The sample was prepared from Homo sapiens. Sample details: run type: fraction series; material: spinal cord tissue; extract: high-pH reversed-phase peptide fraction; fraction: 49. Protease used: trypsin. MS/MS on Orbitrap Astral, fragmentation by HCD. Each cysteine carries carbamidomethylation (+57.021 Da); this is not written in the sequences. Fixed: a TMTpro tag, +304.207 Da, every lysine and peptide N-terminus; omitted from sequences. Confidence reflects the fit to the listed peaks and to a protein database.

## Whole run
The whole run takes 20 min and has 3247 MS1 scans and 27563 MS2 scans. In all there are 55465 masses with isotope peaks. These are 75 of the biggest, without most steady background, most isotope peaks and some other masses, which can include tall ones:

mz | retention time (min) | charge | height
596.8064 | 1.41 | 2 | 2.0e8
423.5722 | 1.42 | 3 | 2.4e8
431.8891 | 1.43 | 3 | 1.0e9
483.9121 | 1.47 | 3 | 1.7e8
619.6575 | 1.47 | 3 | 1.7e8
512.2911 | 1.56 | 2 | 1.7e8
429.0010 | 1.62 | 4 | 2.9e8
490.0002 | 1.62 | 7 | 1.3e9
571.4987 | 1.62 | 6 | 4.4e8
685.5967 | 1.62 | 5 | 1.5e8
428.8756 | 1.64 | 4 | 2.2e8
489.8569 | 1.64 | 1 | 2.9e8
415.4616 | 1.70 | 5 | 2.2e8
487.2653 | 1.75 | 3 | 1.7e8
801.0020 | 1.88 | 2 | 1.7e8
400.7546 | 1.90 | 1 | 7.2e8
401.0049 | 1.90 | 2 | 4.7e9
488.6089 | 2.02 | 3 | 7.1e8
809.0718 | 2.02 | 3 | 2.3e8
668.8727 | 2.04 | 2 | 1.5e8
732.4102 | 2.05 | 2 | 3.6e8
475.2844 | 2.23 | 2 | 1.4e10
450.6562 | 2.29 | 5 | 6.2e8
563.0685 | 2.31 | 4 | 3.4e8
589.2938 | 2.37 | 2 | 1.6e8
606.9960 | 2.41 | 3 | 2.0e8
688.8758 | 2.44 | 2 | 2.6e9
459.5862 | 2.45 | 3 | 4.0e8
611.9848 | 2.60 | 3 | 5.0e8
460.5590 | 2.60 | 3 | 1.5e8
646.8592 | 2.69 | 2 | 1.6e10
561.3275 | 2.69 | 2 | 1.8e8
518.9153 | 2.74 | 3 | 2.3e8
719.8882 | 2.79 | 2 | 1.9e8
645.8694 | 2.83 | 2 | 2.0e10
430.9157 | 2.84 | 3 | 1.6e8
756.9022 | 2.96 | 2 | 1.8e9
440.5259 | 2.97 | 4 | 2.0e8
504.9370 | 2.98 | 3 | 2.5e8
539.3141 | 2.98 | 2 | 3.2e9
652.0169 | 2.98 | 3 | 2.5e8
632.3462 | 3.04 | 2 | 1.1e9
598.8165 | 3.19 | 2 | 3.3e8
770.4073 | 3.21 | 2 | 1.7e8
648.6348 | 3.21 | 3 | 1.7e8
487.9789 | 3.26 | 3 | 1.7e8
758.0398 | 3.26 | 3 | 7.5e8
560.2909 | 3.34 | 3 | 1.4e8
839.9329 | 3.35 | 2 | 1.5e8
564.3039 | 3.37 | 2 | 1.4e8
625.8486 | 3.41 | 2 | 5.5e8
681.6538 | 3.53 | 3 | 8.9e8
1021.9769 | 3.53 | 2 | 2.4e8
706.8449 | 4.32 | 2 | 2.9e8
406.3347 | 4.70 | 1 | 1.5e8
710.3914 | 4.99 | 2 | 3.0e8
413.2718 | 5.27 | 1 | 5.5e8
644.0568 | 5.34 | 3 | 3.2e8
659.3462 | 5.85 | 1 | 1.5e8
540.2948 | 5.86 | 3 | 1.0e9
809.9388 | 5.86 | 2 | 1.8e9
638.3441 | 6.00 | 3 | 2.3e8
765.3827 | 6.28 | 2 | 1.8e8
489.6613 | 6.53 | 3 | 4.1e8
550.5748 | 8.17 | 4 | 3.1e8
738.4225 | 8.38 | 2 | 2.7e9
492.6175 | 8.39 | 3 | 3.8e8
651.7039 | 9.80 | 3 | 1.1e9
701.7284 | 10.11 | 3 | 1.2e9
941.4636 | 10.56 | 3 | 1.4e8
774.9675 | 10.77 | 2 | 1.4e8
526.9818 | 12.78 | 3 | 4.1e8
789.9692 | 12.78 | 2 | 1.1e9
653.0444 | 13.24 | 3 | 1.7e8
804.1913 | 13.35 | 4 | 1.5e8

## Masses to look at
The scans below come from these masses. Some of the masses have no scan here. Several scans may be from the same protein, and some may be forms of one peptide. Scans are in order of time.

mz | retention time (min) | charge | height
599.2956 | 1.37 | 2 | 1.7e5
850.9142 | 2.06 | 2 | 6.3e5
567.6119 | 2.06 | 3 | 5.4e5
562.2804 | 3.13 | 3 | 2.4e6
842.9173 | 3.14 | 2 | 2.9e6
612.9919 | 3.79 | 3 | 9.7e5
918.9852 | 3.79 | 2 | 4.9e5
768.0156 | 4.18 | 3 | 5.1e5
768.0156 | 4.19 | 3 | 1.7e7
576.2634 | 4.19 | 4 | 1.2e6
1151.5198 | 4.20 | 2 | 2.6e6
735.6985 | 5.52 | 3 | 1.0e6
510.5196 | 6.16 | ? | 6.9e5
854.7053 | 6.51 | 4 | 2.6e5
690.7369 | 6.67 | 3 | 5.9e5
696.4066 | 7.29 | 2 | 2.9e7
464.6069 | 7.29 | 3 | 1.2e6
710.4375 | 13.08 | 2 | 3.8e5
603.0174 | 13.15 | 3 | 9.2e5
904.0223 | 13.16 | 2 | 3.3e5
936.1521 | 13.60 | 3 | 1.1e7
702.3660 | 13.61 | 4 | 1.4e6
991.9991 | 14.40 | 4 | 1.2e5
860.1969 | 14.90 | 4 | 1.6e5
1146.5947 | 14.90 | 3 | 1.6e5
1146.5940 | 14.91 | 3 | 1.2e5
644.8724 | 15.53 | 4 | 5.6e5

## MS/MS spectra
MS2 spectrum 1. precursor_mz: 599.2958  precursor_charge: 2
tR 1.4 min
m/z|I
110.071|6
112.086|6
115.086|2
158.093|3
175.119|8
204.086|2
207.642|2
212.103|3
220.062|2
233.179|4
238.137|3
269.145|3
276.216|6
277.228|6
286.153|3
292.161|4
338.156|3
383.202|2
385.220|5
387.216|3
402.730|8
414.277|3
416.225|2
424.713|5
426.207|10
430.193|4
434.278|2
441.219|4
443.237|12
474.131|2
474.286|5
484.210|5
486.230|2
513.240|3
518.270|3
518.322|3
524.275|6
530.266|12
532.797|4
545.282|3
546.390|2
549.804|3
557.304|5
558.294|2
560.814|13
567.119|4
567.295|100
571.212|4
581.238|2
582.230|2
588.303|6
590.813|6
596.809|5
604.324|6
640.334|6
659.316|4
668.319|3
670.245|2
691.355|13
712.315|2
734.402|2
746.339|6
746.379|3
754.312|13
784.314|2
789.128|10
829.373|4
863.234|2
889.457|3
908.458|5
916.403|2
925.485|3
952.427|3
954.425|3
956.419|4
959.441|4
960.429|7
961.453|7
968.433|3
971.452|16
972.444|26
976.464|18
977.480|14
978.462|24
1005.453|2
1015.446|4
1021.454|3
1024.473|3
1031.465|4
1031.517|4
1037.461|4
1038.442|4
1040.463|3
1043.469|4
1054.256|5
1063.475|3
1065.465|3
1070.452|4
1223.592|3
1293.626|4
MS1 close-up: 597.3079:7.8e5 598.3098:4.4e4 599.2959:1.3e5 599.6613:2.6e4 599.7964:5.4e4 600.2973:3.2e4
Assigned peaks: 112.086 (R-NH3 immonium); 158.093 (y1-NH3); 175.119 (y1); 426.207 (y4-NH3); 443.237 (y4); 513.240 (y5-NH3); 530.266 (y5); 567.295 (precursor-CH4SO++); 604.324 (b3-CH4SO); 640.334 (a3); 659.316 (y6); 668.319 (b3); 691.355 (b4-CH4SO); 746.339 (y7); 1005.453 (b7-H2O)
Ranking:
1. M[Oxidation]SESPNGR 0.90
From: Lipid droplet-associated hydrolase (LDAH, Q9H6V9)

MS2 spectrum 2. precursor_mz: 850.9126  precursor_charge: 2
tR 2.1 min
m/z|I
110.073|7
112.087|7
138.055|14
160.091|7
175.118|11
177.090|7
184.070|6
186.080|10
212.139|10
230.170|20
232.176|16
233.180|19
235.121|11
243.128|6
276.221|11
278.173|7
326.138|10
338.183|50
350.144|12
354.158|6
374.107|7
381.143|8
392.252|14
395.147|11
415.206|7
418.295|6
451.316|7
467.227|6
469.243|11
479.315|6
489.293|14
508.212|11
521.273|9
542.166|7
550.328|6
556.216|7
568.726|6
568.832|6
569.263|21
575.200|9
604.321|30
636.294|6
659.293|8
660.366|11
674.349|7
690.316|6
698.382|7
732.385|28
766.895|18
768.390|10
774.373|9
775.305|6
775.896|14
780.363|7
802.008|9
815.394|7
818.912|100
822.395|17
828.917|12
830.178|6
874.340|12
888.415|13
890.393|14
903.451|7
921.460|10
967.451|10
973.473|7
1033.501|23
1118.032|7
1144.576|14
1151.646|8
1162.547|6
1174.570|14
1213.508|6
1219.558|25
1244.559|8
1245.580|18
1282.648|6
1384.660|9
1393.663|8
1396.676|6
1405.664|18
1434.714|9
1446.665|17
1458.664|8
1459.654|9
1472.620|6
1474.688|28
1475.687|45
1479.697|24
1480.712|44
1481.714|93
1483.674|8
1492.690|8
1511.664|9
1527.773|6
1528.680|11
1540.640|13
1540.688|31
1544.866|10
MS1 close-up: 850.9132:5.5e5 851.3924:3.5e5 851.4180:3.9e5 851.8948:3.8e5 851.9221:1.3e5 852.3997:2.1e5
Assigned peaks: 112.087 (R-NH3 immonium); 175.118 (y1); 338.183 (y2); 392.252 (b1); 467.227 (y3); 521.273 (b2-H2O); 732.385 (b4-CH4SO); 774.373 (y7-NH3); 888.415 (y8-NH3); 903.451 (b6-CH4SO); 967.451 (b6); 1033.501 (y9); 1162.547 (y10)
Ranking:
1. SM[Oxidation]EQNGPGLEYR 0.90
From: Neural cell adhesion molecule L1-like protein (CHL1, O00533)

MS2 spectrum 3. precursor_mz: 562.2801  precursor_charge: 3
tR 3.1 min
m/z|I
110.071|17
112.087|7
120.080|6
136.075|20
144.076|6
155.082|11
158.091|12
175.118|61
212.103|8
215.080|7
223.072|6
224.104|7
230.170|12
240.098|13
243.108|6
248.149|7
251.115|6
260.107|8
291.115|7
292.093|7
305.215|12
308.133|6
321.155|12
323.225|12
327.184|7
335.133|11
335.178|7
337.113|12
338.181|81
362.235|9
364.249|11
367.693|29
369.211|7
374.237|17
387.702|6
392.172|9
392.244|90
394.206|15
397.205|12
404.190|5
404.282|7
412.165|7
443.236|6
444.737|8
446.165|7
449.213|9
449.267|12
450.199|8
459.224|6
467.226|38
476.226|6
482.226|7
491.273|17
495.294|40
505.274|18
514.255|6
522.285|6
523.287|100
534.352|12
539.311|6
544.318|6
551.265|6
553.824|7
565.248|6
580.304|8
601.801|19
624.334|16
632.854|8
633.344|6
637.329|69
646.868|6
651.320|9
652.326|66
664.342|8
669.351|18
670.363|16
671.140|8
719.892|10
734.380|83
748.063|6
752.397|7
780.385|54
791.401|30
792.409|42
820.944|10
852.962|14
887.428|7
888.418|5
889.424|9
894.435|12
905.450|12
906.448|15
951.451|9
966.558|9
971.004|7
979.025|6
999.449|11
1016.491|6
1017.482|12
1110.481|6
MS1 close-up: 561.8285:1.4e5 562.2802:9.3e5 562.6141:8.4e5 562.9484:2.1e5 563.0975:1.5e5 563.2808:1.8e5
Against scan 2, this peptide measures about 15.99 Da lighter. Recurring here: that scan's b1, y1, y2 and y3. Moved by the same mass: that scan's b6 to 951.451.
Assigned peaks: 112.087 (R-NH3 immonium); 136.075 (Y immonium); 155.082 (internal GP); 158.091 (y1-NH3); 175.118 (y1); 212.103 (internal GPG); 243.108 (internal QN); 305.215 (tag ion); 321.155 (y2-NH3); 338.181 (y2); 364.249 (a1); 367.693 (y6++); 392.244 (b1); 397.205 (internal PGLE); 449.213 (y3-H2O); 450.199 (y3-NH3); 467.226 (y3); 495.294 (a2); 505.274 (b2-H2O); 523.287 (b2); 580.304 (y4); 624.334 (a3); 637.329 (y5); 652.326 (b3); 734.380 (y6); 780.385 (b4); 791.401 (y7); 887.428 (y8-H2O); 888.418 (y8-NH3); 894.435 (b5); 905.450 (y8); 951.451 (b6)
Ranking:
1. SMEQNGPGLEYR 0.99
From: Neural cell adhesion molecule L1-like protein (CHL1, O00533)

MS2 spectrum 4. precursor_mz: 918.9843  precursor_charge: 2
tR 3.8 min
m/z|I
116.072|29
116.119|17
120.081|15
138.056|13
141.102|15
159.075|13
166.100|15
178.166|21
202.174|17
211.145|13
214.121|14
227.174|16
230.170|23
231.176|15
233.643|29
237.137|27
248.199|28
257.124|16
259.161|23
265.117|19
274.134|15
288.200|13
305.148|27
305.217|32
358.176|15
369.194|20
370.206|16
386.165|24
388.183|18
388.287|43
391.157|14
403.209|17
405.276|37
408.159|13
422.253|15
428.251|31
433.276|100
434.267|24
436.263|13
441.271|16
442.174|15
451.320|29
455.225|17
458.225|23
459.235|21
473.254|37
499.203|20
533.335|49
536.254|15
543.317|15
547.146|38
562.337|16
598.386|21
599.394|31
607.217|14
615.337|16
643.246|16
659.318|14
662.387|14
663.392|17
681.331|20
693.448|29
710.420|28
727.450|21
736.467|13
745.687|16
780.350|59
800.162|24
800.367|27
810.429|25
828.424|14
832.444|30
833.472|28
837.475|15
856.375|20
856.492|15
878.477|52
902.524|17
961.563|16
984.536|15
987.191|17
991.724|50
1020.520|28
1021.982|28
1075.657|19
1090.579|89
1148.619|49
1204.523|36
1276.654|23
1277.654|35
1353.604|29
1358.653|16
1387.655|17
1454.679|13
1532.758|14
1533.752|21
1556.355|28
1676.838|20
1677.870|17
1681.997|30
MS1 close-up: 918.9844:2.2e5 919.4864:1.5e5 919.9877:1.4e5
Assigned peaks: 120.081 (F immonium); 305.217 (tag ion); 405.276 (a1); 428.251 (y4++); 433.276 (b1); 451.320 (y1); 533.335 (a2); 543.317 (b2-H2O); 598.386 (y2); 662.387 (a3); 837.475 (y4-H2O); 984.536 (y5); 1276.654 (y7); 1277.654 (y7 iso1); 1387.655 (y8-NH3)
Ranking:
1. QQEYEEQFK 0.98
From: PSME3-interacting protein (PSME3IP1, Q9GZU8)

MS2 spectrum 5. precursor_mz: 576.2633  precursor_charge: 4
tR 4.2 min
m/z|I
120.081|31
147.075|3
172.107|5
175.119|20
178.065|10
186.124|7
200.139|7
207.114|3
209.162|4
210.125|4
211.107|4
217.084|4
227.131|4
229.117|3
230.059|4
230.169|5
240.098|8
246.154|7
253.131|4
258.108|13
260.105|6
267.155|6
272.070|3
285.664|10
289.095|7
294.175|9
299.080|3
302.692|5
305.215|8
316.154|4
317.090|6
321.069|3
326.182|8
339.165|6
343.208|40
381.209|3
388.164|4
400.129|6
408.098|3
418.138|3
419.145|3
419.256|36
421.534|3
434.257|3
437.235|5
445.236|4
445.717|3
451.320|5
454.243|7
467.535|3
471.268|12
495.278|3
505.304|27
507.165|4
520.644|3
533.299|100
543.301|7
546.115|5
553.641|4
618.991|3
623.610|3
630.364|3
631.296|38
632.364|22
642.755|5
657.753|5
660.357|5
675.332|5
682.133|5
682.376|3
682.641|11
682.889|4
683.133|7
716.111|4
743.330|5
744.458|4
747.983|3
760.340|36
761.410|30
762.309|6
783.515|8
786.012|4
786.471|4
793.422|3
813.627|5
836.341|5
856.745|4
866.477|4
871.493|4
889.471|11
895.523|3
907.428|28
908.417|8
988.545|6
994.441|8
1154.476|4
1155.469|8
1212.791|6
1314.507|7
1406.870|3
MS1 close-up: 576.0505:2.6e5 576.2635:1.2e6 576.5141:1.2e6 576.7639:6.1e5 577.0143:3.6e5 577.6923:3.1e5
Assigned peaks: 120.081 (F immonium); 172.107 (y3++); 175.119 (y1); 211.107 (internal VE-H2O); 229.117 (internal VE); 240.098 (internal EQ-H2O); 246.154 (y2); 258.108 (internal EQ); 260.105 (internal VC); 289.095 (internal CQ); 305.215 (tag ion); 316.154 (y5++); 321.069 (internal CC); 326.182 (y3-NH3); 343.208 (y3); 388.164 (internal QVC); 400.129 (internal ECQ-H2O); 408.098 (internal CCS); 418.138 (internal ECQ); 419.256 (b1); 454.243 (y4-NH3); 471.268 (y4); 505.304 (a2); 507.165 (internal VCCS); 533.299 (b2); 631.296 (y5); 632.364 (b3); 657.753 (y10++); 760.340 (y6); 761.410 (b4); 762.309 (y12-H2O++); 889.471 (b5); 988.545 (b6); 994.441 (y8); 1154.476 (y9); 1314.507 (y10)
Ranking:
1. NNVEQVCCSFECQPAR 0.99
From: Collagen alpha-1(VI) chain (COL6A1, P12109)

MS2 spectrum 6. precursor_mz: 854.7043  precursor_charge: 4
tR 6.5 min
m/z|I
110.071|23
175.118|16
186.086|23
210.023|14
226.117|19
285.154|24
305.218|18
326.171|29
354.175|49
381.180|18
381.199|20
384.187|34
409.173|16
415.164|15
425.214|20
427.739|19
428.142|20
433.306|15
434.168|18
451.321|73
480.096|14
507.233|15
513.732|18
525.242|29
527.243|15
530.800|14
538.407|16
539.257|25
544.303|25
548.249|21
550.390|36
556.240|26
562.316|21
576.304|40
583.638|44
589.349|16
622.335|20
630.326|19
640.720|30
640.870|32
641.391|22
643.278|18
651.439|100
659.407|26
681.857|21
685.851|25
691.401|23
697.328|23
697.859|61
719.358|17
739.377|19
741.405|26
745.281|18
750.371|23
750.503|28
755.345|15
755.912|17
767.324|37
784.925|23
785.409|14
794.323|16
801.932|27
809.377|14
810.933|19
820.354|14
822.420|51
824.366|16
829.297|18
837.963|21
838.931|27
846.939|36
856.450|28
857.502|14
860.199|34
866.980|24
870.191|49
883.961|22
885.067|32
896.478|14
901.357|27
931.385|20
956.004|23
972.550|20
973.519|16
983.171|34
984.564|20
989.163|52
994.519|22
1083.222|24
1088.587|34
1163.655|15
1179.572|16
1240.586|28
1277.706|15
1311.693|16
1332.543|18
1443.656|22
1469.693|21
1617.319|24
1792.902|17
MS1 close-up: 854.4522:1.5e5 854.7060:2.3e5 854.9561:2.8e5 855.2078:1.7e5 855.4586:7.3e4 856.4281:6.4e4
Assigned peaks: nothing assigned
Ranking: unknown

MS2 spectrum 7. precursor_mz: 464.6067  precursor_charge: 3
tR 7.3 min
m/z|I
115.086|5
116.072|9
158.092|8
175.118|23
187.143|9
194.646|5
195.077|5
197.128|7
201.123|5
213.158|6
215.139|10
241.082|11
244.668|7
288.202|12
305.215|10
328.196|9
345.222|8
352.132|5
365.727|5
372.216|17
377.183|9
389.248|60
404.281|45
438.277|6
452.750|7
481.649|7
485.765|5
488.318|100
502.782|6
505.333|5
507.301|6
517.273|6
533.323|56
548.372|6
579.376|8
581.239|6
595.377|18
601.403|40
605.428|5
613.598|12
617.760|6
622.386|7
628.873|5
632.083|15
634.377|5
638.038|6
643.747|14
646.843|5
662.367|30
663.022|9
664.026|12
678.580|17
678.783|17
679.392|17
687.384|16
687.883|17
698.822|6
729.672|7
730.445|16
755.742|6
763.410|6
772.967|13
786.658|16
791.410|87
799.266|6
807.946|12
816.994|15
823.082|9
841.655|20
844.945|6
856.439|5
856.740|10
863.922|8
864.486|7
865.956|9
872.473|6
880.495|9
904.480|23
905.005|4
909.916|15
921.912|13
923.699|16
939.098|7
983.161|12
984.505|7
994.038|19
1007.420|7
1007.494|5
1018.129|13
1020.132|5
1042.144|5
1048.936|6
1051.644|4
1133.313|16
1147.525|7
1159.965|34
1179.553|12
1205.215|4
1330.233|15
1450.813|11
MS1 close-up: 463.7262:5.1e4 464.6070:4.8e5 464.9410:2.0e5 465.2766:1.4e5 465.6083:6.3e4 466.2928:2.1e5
Assigned peaks: 158.092 (y1-NH3); 175.118 (y1); 288.202 (y2); 305.215 (tag ion); 365.727 (y6++); 389.248 (y3); 404.281 (b1); 485.765 (y8-H2O++); 488.318 (y4); 505.333 (a2); 533.323 (b2); 601.403 (y5); 634.377 (a3); 662.367 (b3); 730.445 (y6); 763.410 (a4); 791.410 (b4); 904.480 (b5)
Ranking:
1. VEEEIVTLR 0.99
From: Tumor protein D54 (TPD52L2, O43399)

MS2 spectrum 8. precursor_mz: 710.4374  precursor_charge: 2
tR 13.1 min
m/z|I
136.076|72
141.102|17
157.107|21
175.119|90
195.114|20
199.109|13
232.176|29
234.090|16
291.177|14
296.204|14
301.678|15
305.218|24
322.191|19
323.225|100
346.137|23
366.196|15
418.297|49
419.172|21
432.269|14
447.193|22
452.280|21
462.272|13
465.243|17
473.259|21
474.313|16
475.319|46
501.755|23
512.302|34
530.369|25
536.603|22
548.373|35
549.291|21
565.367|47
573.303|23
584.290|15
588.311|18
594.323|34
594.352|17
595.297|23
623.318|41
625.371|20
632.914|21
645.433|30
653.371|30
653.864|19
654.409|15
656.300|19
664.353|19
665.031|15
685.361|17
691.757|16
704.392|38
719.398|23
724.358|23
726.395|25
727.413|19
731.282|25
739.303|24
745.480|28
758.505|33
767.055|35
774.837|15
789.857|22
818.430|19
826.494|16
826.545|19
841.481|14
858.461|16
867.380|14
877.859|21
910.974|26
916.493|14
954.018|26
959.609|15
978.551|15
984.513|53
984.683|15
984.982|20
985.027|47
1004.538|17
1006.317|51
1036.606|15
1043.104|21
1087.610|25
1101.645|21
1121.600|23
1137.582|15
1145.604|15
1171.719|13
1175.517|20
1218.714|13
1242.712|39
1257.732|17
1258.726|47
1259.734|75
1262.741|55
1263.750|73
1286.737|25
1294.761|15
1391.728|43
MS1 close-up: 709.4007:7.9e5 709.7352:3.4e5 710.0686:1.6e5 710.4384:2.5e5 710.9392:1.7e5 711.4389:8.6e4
Assigned peaks: 157.107 (y1-H2O); 175.119 (y1); 418.297 (b1); 419.172 (y3-NH3); 475.319 (b2); 549.291 (y4); 645.433 (b4); 758.505 (b5); 984.683 (b7)
Ranking:
1. LGIGLLLCTR 0.90
From: GPI ethanolamine phosphate transferase 3, catalytic subunit (PIGO, Q8TEQ8)

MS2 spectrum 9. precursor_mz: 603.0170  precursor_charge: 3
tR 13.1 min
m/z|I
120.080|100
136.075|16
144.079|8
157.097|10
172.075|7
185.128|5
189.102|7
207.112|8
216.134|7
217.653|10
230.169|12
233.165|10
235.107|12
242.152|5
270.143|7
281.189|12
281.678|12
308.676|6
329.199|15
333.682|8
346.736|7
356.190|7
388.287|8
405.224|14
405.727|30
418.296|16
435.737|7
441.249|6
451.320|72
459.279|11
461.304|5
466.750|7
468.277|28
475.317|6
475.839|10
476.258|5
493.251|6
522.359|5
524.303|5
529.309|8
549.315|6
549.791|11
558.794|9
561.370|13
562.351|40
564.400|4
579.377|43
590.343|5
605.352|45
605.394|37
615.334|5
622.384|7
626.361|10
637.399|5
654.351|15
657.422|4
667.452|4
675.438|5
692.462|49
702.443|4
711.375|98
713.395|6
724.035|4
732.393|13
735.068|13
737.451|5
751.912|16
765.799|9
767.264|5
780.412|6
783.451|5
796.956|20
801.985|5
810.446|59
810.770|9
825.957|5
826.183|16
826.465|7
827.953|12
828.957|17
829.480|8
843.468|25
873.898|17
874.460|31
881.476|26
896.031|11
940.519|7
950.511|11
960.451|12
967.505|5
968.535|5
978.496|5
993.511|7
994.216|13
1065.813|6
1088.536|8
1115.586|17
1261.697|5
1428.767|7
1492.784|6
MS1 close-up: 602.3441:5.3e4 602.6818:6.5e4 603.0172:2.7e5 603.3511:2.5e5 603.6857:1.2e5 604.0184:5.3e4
Assigned peaks: 120.080 (F immonium); 136.075 (Y immonium); 157.097 (internal GV); 207.112 (internal SF-CO); 217.653 (y1-NH3++); 235.107 (internal SF); 281.678 (y2-NH3++); 346.736 (y3++); 451.320 (y1); 468.277 (b1); 561.370 (y2-H2O); 562.351 (y2-NH3); 579.377 (y2); 626.361 (a2); 654.351 (b2); 675.438 (y3-NH3); 692.462 (y3); 711.375 (b3); 810.446 (b4); 881.476 (b5); 950.511 (b6-H2O); 1115.586 (b7)
Ranking:
1. YWGVASFLQK 0.99
From: Retinol-binding protein 4 (RBP4, P02753)

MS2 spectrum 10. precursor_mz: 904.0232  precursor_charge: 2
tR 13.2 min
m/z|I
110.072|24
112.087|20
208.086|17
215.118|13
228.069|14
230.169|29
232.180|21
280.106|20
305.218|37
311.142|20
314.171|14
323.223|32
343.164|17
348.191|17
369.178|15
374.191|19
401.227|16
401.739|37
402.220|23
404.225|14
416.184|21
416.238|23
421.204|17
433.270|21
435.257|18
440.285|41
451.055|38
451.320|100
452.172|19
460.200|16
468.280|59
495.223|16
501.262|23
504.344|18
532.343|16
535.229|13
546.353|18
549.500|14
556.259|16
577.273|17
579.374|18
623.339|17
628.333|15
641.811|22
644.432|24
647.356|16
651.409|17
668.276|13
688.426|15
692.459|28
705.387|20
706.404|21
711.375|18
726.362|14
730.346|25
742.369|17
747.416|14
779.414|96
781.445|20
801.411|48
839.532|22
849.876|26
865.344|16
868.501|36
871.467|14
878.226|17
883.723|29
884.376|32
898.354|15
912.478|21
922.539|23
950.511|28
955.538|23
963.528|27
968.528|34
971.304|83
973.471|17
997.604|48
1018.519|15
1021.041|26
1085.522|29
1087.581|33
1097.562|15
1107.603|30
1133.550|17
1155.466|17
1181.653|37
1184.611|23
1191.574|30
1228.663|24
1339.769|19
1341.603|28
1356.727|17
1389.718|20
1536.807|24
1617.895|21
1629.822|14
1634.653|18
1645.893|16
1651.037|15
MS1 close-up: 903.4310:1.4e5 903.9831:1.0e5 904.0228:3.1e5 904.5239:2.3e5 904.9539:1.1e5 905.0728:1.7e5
The same neutral mass as scan 9, in a different charge state and at about the same time. The peaks in common include scan 9's b1, b3, y1, y2 and y3.
Assigned peaks: 440.285 (a1); 451.320 (y1); 468.280 (b1); 579.374 (y2); 692.459 (y3); 711.375 (b3); 839.532 (y4); 950.511 (b6-H2O); 968.528 (b6); 997.604 (y6); 1097.562 (b7-H2O); 1228.663 (b8); 1339.769 (y9); 1356.727 (b9)
Ranking:
1. YWGVASFLQK 0.99
From: Retinol-binding protein 4 (RBP4, P02753)

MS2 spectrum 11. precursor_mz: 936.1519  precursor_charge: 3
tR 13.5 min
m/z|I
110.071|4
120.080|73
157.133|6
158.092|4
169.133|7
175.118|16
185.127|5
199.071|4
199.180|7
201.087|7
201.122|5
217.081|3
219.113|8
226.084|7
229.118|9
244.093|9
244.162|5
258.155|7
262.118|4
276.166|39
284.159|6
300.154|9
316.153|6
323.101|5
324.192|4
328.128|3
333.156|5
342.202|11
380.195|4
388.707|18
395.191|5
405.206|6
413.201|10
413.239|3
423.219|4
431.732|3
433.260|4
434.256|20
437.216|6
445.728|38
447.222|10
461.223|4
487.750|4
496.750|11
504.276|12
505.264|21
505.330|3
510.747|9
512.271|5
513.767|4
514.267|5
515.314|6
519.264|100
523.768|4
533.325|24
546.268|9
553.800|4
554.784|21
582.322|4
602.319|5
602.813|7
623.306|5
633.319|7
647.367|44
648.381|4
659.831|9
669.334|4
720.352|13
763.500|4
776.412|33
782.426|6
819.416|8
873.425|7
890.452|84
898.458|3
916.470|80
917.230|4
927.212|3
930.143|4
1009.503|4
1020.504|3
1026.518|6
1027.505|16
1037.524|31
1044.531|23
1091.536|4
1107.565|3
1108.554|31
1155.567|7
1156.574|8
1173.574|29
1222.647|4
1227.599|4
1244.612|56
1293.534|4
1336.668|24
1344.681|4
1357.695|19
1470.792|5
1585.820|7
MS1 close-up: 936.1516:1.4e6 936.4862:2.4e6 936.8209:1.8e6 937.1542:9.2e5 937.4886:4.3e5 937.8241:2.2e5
Assigned peaks: 120.080 (F immonium); 157.133 (internal AI-CO); 158.092 (y1-NH3); 175.118 (y1); 185.127 (internal AI); 199.071 (internal SE-H2O); 201.087 (internal AE); 201.122 (internal ID-CO); 217.081 (internal SE); 219.113 (internal FA); 226.084 (internal NE-H2O); 229.118 (internal ID); 244.093 (internal NE); 258.155 (y2-H2O); 262.118 (internal NF); 276.166 (y2); 284.159 (internal PVS); 300.154 (internal AID); 316.153 (internal VSE); 333.156 (internal NFA); 342.202 (internal IDL); 405.206 (y3); 413.201 (internal PVSE); 413.239 (internal AIDL); 434.256 (b1); 447.222 (internal FAID); 504.276 (y4); 505.330 (a2); 512.271 (internal PVSEV); 513.767 (y9-H2O++); 514.267 (y9-H2O++ iso1); 515.314 (b2-H2O); 533.325 (b2); 633.319 (y5); 647.367 (b3); 720.352 (y6); 776.412 (b4); 819.416 (y7); 873.425 (b5-NH3); 890.452 (b5); 898.458 (y8-H2O); 916.470 (y8); 930.143 (precursor-H2O+++); 1020.504 (b6-NH3); 1026.518 (y9-H2O); 1027.505 (y9-NH3); 1037.524 (b6); 1044.531 (y9); 1091.536 (b7-NH3); 1108.554 (b7); 1155.567 (y10-H2O); 1156.574 (y10-H2O iso1); 1173.574 (y10); 1244.612 (y11); 1336.668 (b9); 1357.695 (y12)
Ranking:
1. EVNENFAIDLIAEQPVSEVETR 0.99
From: NADH dehydrogenase [ubiquinone] iron-sulfur protein 6, mitochondrial (NDUFS6, O75380)

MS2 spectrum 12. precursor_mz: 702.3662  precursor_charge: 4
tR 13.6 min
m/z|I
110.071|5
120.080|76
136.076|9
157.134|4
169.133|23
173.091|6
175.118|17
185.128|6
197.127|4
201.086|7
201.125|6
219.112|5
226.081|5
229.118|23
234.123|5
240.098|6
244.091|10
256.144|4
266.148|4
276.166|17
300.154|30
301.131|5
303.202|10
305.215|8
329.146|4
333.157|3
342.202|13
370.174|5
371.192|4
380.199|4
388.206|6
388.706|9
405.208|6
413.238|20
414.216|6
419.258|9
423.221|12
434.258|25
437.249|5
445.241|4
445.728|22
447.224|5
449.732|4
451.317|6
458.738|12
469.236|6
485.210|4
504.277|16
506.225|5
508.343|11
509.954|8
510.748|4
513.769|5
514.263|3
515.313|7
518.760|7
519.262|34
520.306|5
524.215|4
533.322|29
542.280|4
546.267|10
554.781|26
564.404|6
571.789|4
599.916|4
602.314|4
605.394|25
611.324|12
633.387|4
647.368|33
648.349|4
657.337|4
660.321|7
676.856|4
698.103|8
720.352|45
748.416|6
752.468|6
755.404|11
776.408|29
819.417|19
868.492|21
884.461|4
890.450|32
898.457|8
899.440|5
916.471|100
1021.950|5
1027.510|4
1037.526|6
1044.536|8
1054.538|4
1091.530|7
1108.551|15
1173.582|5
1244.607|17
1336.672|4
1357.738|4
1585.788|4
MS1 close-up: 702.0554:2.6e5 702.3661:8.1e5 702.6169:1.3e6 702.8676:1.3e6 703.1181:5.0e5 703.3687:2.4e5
The same neutral mass as scan 11, in a different charge state and at about the same time. The peaks in common include scan 11's y3, y4, y6, y7, y8, y9, y10 and y11.
Assigned peaks: 120.080 (F immonium); 157.134 (internal AI-CO); 169.133 (internal PV-CO); 173.091 (internal AE-CO); 175.118 (y1); 185.128 (internal AI); 197.127 (internal PV); 201.086 (internal AE); 201.125 (internal ID-CO); 219.112 (internal FA); 226.081 (internal NE-H2O); 229.118 (internal ID); 244.091 (internal NE); 276.166 (y2); 300.154 (internal AID); 305.215 (tag ion); 329.146 (internal AEQ); 333.157 (internal NFA); 342.202 (internal IDL); 405.208 (y3); 413.238 (internal AIDL); 434.258 (b1); 447.224 (internal FAID); 449.732 (y8-H2O++); 458.738 (y8++); 504.277 (y4); 513.769 (y9-H2O++); 514.263 (y9-NH3++); 515.313 (b2-H2O); 533.322 (b2); 647.368 (b3); 698.103 (precursor-NH3++++); 720.352 (y6); 748.416 (a4); 776.408 (b4); 819.417 (y7); 890.450 (b5); 898.457 (y8-H2O); 899.440 (y8-NH3); 916.471 (y8); 1027.510 (y9-NH3); 1037.526 (b6); 1044.536 (y9); 1091.530 (b7-NH3); 1108.551 (b7); 1173.582 (y10); 1244.607 (y11); 1336.672 (b9); 1585.788 (y14)
Ranking:
1. EVNENFAIDLIAEQPVSEVETR 0.99
From: NADH dehydrogenase [ubiquinone] iron-sulfur protein 6, mitochondrial (NDUFS6, O75380)

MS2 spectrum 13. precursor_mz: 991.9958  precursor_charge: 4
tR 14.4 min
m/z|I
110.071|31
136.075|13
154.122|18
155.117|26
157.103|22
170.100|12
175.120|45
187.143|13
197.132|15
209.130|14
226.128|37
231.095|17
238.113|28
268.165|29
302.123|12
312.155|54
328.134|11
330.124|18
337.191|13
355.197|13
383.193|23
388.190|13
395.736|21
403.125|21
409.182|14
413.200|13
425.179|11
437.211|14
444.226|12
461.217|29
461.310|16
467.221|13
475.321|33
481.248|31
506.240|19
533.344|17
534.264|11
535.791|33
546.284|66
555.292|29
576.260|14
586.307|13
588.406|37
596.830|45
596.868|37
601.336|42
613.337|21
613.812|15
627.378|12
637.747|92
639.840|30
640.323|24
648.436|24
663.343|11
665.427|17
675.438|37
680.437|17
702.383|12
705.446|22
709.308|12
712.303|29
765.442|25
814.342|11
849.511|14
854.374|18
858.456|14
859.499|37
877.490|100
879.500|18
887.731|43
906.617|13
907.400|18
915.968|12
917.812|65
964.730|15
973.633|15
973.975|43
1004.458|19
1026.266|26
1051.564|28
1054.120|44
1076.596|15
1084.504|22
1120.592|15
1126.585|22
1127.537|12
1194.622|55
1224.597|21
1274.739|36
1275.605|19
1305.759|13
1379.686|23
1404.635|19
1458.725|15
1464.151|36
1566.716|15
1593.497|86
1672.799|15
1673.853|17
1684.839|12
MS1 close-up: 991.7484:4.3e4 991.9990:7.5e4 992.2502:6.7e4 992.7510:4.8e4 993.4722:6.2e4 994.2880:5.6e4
Assigned peaks: 175.120 (y1); 209.130 (y3++); 268.165 (internal PAV); 312.155 (internal DVP); 413.200 (internal TDVP); 475.321 (b2); 546.284 (y4); 588.406 (b3); 675.438 (b4); 859.499 (b6-H2O); 877.490 (b6); 1004.458 (y8); 1194.622 (b21++); 1224.597 (b9); 1275.605 (y11); 1404.635 (y12)
Ranking:
1. GLLSDSMTDVPVDTGVAARTPAVEGLTEAEEEELR as its M+3 isotope 0.90
From: Tumor protein D54 (TPD52L2, O43399)

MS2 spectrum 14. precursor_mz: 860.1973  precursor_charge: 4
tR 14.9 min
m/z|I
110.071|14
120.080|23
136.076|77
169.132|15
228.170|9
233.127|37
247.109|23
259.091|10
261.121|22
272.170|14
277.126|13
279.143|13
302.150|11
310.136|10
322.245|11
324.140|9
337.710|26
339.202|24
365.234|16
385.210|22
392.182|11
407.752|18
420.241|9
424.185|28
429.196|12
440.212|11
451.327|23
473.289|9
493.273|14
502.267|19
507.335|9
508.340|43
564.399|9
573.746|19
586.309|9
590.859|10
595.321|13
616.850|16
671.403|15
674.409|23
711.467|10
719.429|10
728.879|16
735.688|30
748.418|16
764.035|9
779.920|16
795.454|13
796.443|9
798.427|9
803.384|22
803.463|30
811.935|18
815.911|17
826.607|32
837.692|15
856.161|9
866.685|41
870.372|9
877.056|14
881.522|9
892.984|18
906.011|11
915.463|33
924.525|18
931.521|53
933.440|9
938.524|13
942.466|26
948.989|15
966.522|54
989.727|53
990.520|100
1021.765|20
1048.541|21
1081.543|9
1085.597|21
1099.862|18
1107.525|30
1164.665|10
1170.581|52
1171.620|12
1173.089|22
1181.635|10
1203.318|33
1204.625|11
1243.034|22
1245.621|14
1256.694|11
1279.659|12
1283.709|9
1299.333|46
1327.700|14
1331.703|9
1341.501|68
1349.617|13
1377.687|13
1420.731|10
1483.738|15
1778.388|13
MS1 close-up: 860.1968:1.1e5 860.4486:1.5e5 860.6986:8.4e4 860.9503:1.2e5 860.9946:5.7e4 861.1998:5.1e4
Assigned peaks: 120.080 (F immonium); 136.076 (Y immonium); 451.327 (y1); 508.340 (y2); 671.403 (y3); 674.409 (b4); 798.427 (y10++); 803.463 (b5); 931.521 (y5); 938.524 (a6); 948.989 (y13++); 966.522 (b6); 1283.709 (b9)
Ranking:
1. VGNVEYFGLGNSPGFPLQYYPYYGK 0.90
From: Sodium/potassium-transporting ATPase subunit beta-1 (ATP1B1, P05026)

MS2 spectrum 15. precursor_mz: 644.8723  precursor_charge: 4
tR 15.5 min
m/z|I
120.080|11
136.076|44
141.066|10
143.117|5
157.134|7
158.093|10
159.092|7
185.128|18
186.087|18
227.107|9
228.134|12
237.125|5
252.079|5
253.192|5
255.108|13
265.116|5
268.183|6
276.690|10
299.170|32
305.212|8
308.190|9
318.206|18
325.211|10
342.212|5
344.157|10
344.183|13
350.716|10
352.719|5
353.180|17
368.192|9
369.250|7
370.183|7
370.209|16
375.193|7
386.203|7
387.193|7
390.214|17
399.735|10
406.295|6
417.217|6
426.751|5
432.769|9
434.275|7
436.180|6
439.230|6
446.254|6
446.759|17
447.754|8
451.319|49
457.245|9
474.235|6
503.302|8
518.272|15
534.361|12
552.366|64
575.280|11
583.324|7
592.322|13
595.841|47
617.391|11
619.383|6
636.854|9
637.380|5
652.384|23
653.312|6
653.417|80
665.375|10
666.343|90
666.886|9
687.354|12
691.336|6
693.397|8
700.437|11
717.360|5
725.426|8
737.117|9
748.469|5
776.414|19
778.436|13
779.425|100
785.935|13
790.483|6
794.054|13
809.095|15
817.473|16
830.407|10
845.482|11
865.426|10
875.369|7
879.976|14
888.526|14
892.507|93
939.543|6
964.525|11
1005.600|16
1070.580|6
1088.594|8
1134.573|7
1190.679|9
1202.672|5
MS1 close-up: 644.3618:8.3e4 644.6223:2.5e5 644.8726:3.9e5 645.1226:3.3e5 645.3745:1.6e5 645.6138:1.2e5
Assigned peaks: 136.076 (Y immonium); 157.134 (internal AI-CO); 158.093 (internal NA-CO); 185.128 (internal AI); 186.087 (internal NA); 228.134 (internal IN); 265.116 (internal YT); 276.690 (y2++); 299.170 (internal INA); 305.212 (tag ion); 318.206 (y3-H2O++); 369.250 (internal AIAI); 370.209 (internal NAIA); 386.203 (internal AINS); 399.735 (y4-H2O++); 436.180 (internal NSAY); 451.319 (y1); 534.361 (y2-H2O); 552.366 (y2); 636.854 (y9++); 653.417 (y3); 666.343 (b3); 693.397 (y10++); 779.425 (b4); 785.935 (y12++); 892.507 (b5); 1005.600 (b6); 1070.580 (y7-H2O); 1088.594 (y7); 1190.679 (b8)
Ranking:
1. TMELLINAIAINSAYTTK as its M+1 isotope 0.99
From: Plasma membrane calcium-transporting ATPase 2 (ATP2B2, Q01814)

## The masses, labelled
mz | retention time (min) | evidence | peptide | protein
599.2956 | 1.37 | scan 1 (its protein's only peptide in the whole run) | M[Oxidation]SESPNGR | LDAH (rests on one peptide)
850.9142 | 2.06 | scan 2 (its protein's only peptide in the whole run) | SM[Oxidation]EQNGPGLEYR | CHL1 (rests on one peptide)
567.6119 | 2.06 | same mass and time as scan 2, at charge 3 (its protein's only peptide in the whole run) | SM[Oxidation]EQNGPGLEYR | CHL1 (rests on one peptide)
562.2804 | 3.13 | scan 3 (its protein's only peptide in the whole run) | SMEQNGPGLEYR | CHL1 (rests on one peptide)
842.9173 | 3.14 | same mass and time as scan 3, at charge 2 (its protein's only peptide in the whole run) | SMEQNGPGLEYR | CHL1 (rests on one peptide)
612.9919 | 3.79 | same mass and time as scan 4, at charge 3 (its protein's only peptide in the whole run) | QQEYEEQFK | PSME3IP1 (rests on one peptide)
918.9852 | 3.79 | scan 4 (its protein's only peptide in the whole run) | QQEYEEQFK | PSME3IP1 (rests on one peptide)
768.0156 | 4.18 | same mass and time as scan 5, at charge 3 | NNVEQVCCSFECQPAR | COL6A1
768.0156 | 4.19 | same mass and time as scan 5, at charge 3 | NNVEQVCCSFECQPAR | COL6A1
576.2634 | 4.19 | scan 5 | NNVEQVCCSFECQPAR | COL6A1
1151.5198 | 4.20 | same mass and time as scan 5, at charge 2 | NNVEQVCCSFECQPAR | COL6A1
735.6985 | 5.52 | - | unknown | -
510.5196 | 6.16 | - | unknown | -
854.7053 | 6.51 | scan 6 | unknown | -
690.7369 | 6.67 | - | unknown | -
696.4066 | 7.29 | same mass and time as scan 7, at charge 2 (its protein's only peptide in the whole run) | VEEEIVTLR | TPD52L2 (rests on one peptide)
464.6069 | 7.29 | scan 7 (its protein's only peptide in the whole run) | VEEEIVTLR | TPD52L2 (rests on one peptide)
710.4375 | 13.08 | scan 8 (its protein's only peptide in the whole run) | LGIGLLLCTR | PIGO (rests on one peptide)
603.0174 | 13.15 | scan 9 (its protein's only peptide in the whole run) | YWGVASFLQK | RBP4 (rests on one peptide)
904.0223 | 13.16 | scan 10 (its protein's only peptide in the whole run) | YWGVASFLQK | RBP4 (rests on one peptide)
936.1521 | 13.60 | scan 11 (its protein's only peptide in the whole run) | EVNENFAIDLIAEQPVSEVETR | NDUFS6 (rests on one peptide)
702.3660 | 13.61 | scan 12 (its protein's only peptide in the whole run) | EVNENFAIDLIAEQPVSEVETR | NDUFS6 (rests on one peptide)
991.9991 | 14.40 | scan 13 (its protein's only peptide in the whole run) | GLLSDSMTDVPVDTGVAARTPAVEGLTEAEEEELR as its M+3 isotope | TPD52L2 (rests on one peptide)
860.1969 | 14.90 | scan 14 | VGNVEYFGLGNSPGFPLQYYPYYGK | ATP1B1
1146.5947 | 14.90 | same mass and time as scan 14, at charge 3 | VGNVEYFGLGNSPGFPLQYYPYYGK | ATP1B1
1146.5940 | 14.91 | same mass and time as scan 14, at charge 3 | VGNVEYFGLGNSPGFPLQYYPYYGK | ATP1B1
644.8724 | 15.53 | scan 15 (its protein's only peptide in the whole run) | TMELLINAIAINSAYTTK as its M+1 isotope | ATP2B2 (rests on one peptide)

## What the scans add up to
- Scans 7 and 13: 2 peptides of Tumor protein D54 (TPD52L2, O43399). These scans cover residues 16-50 and 56-64 of its 206 residues.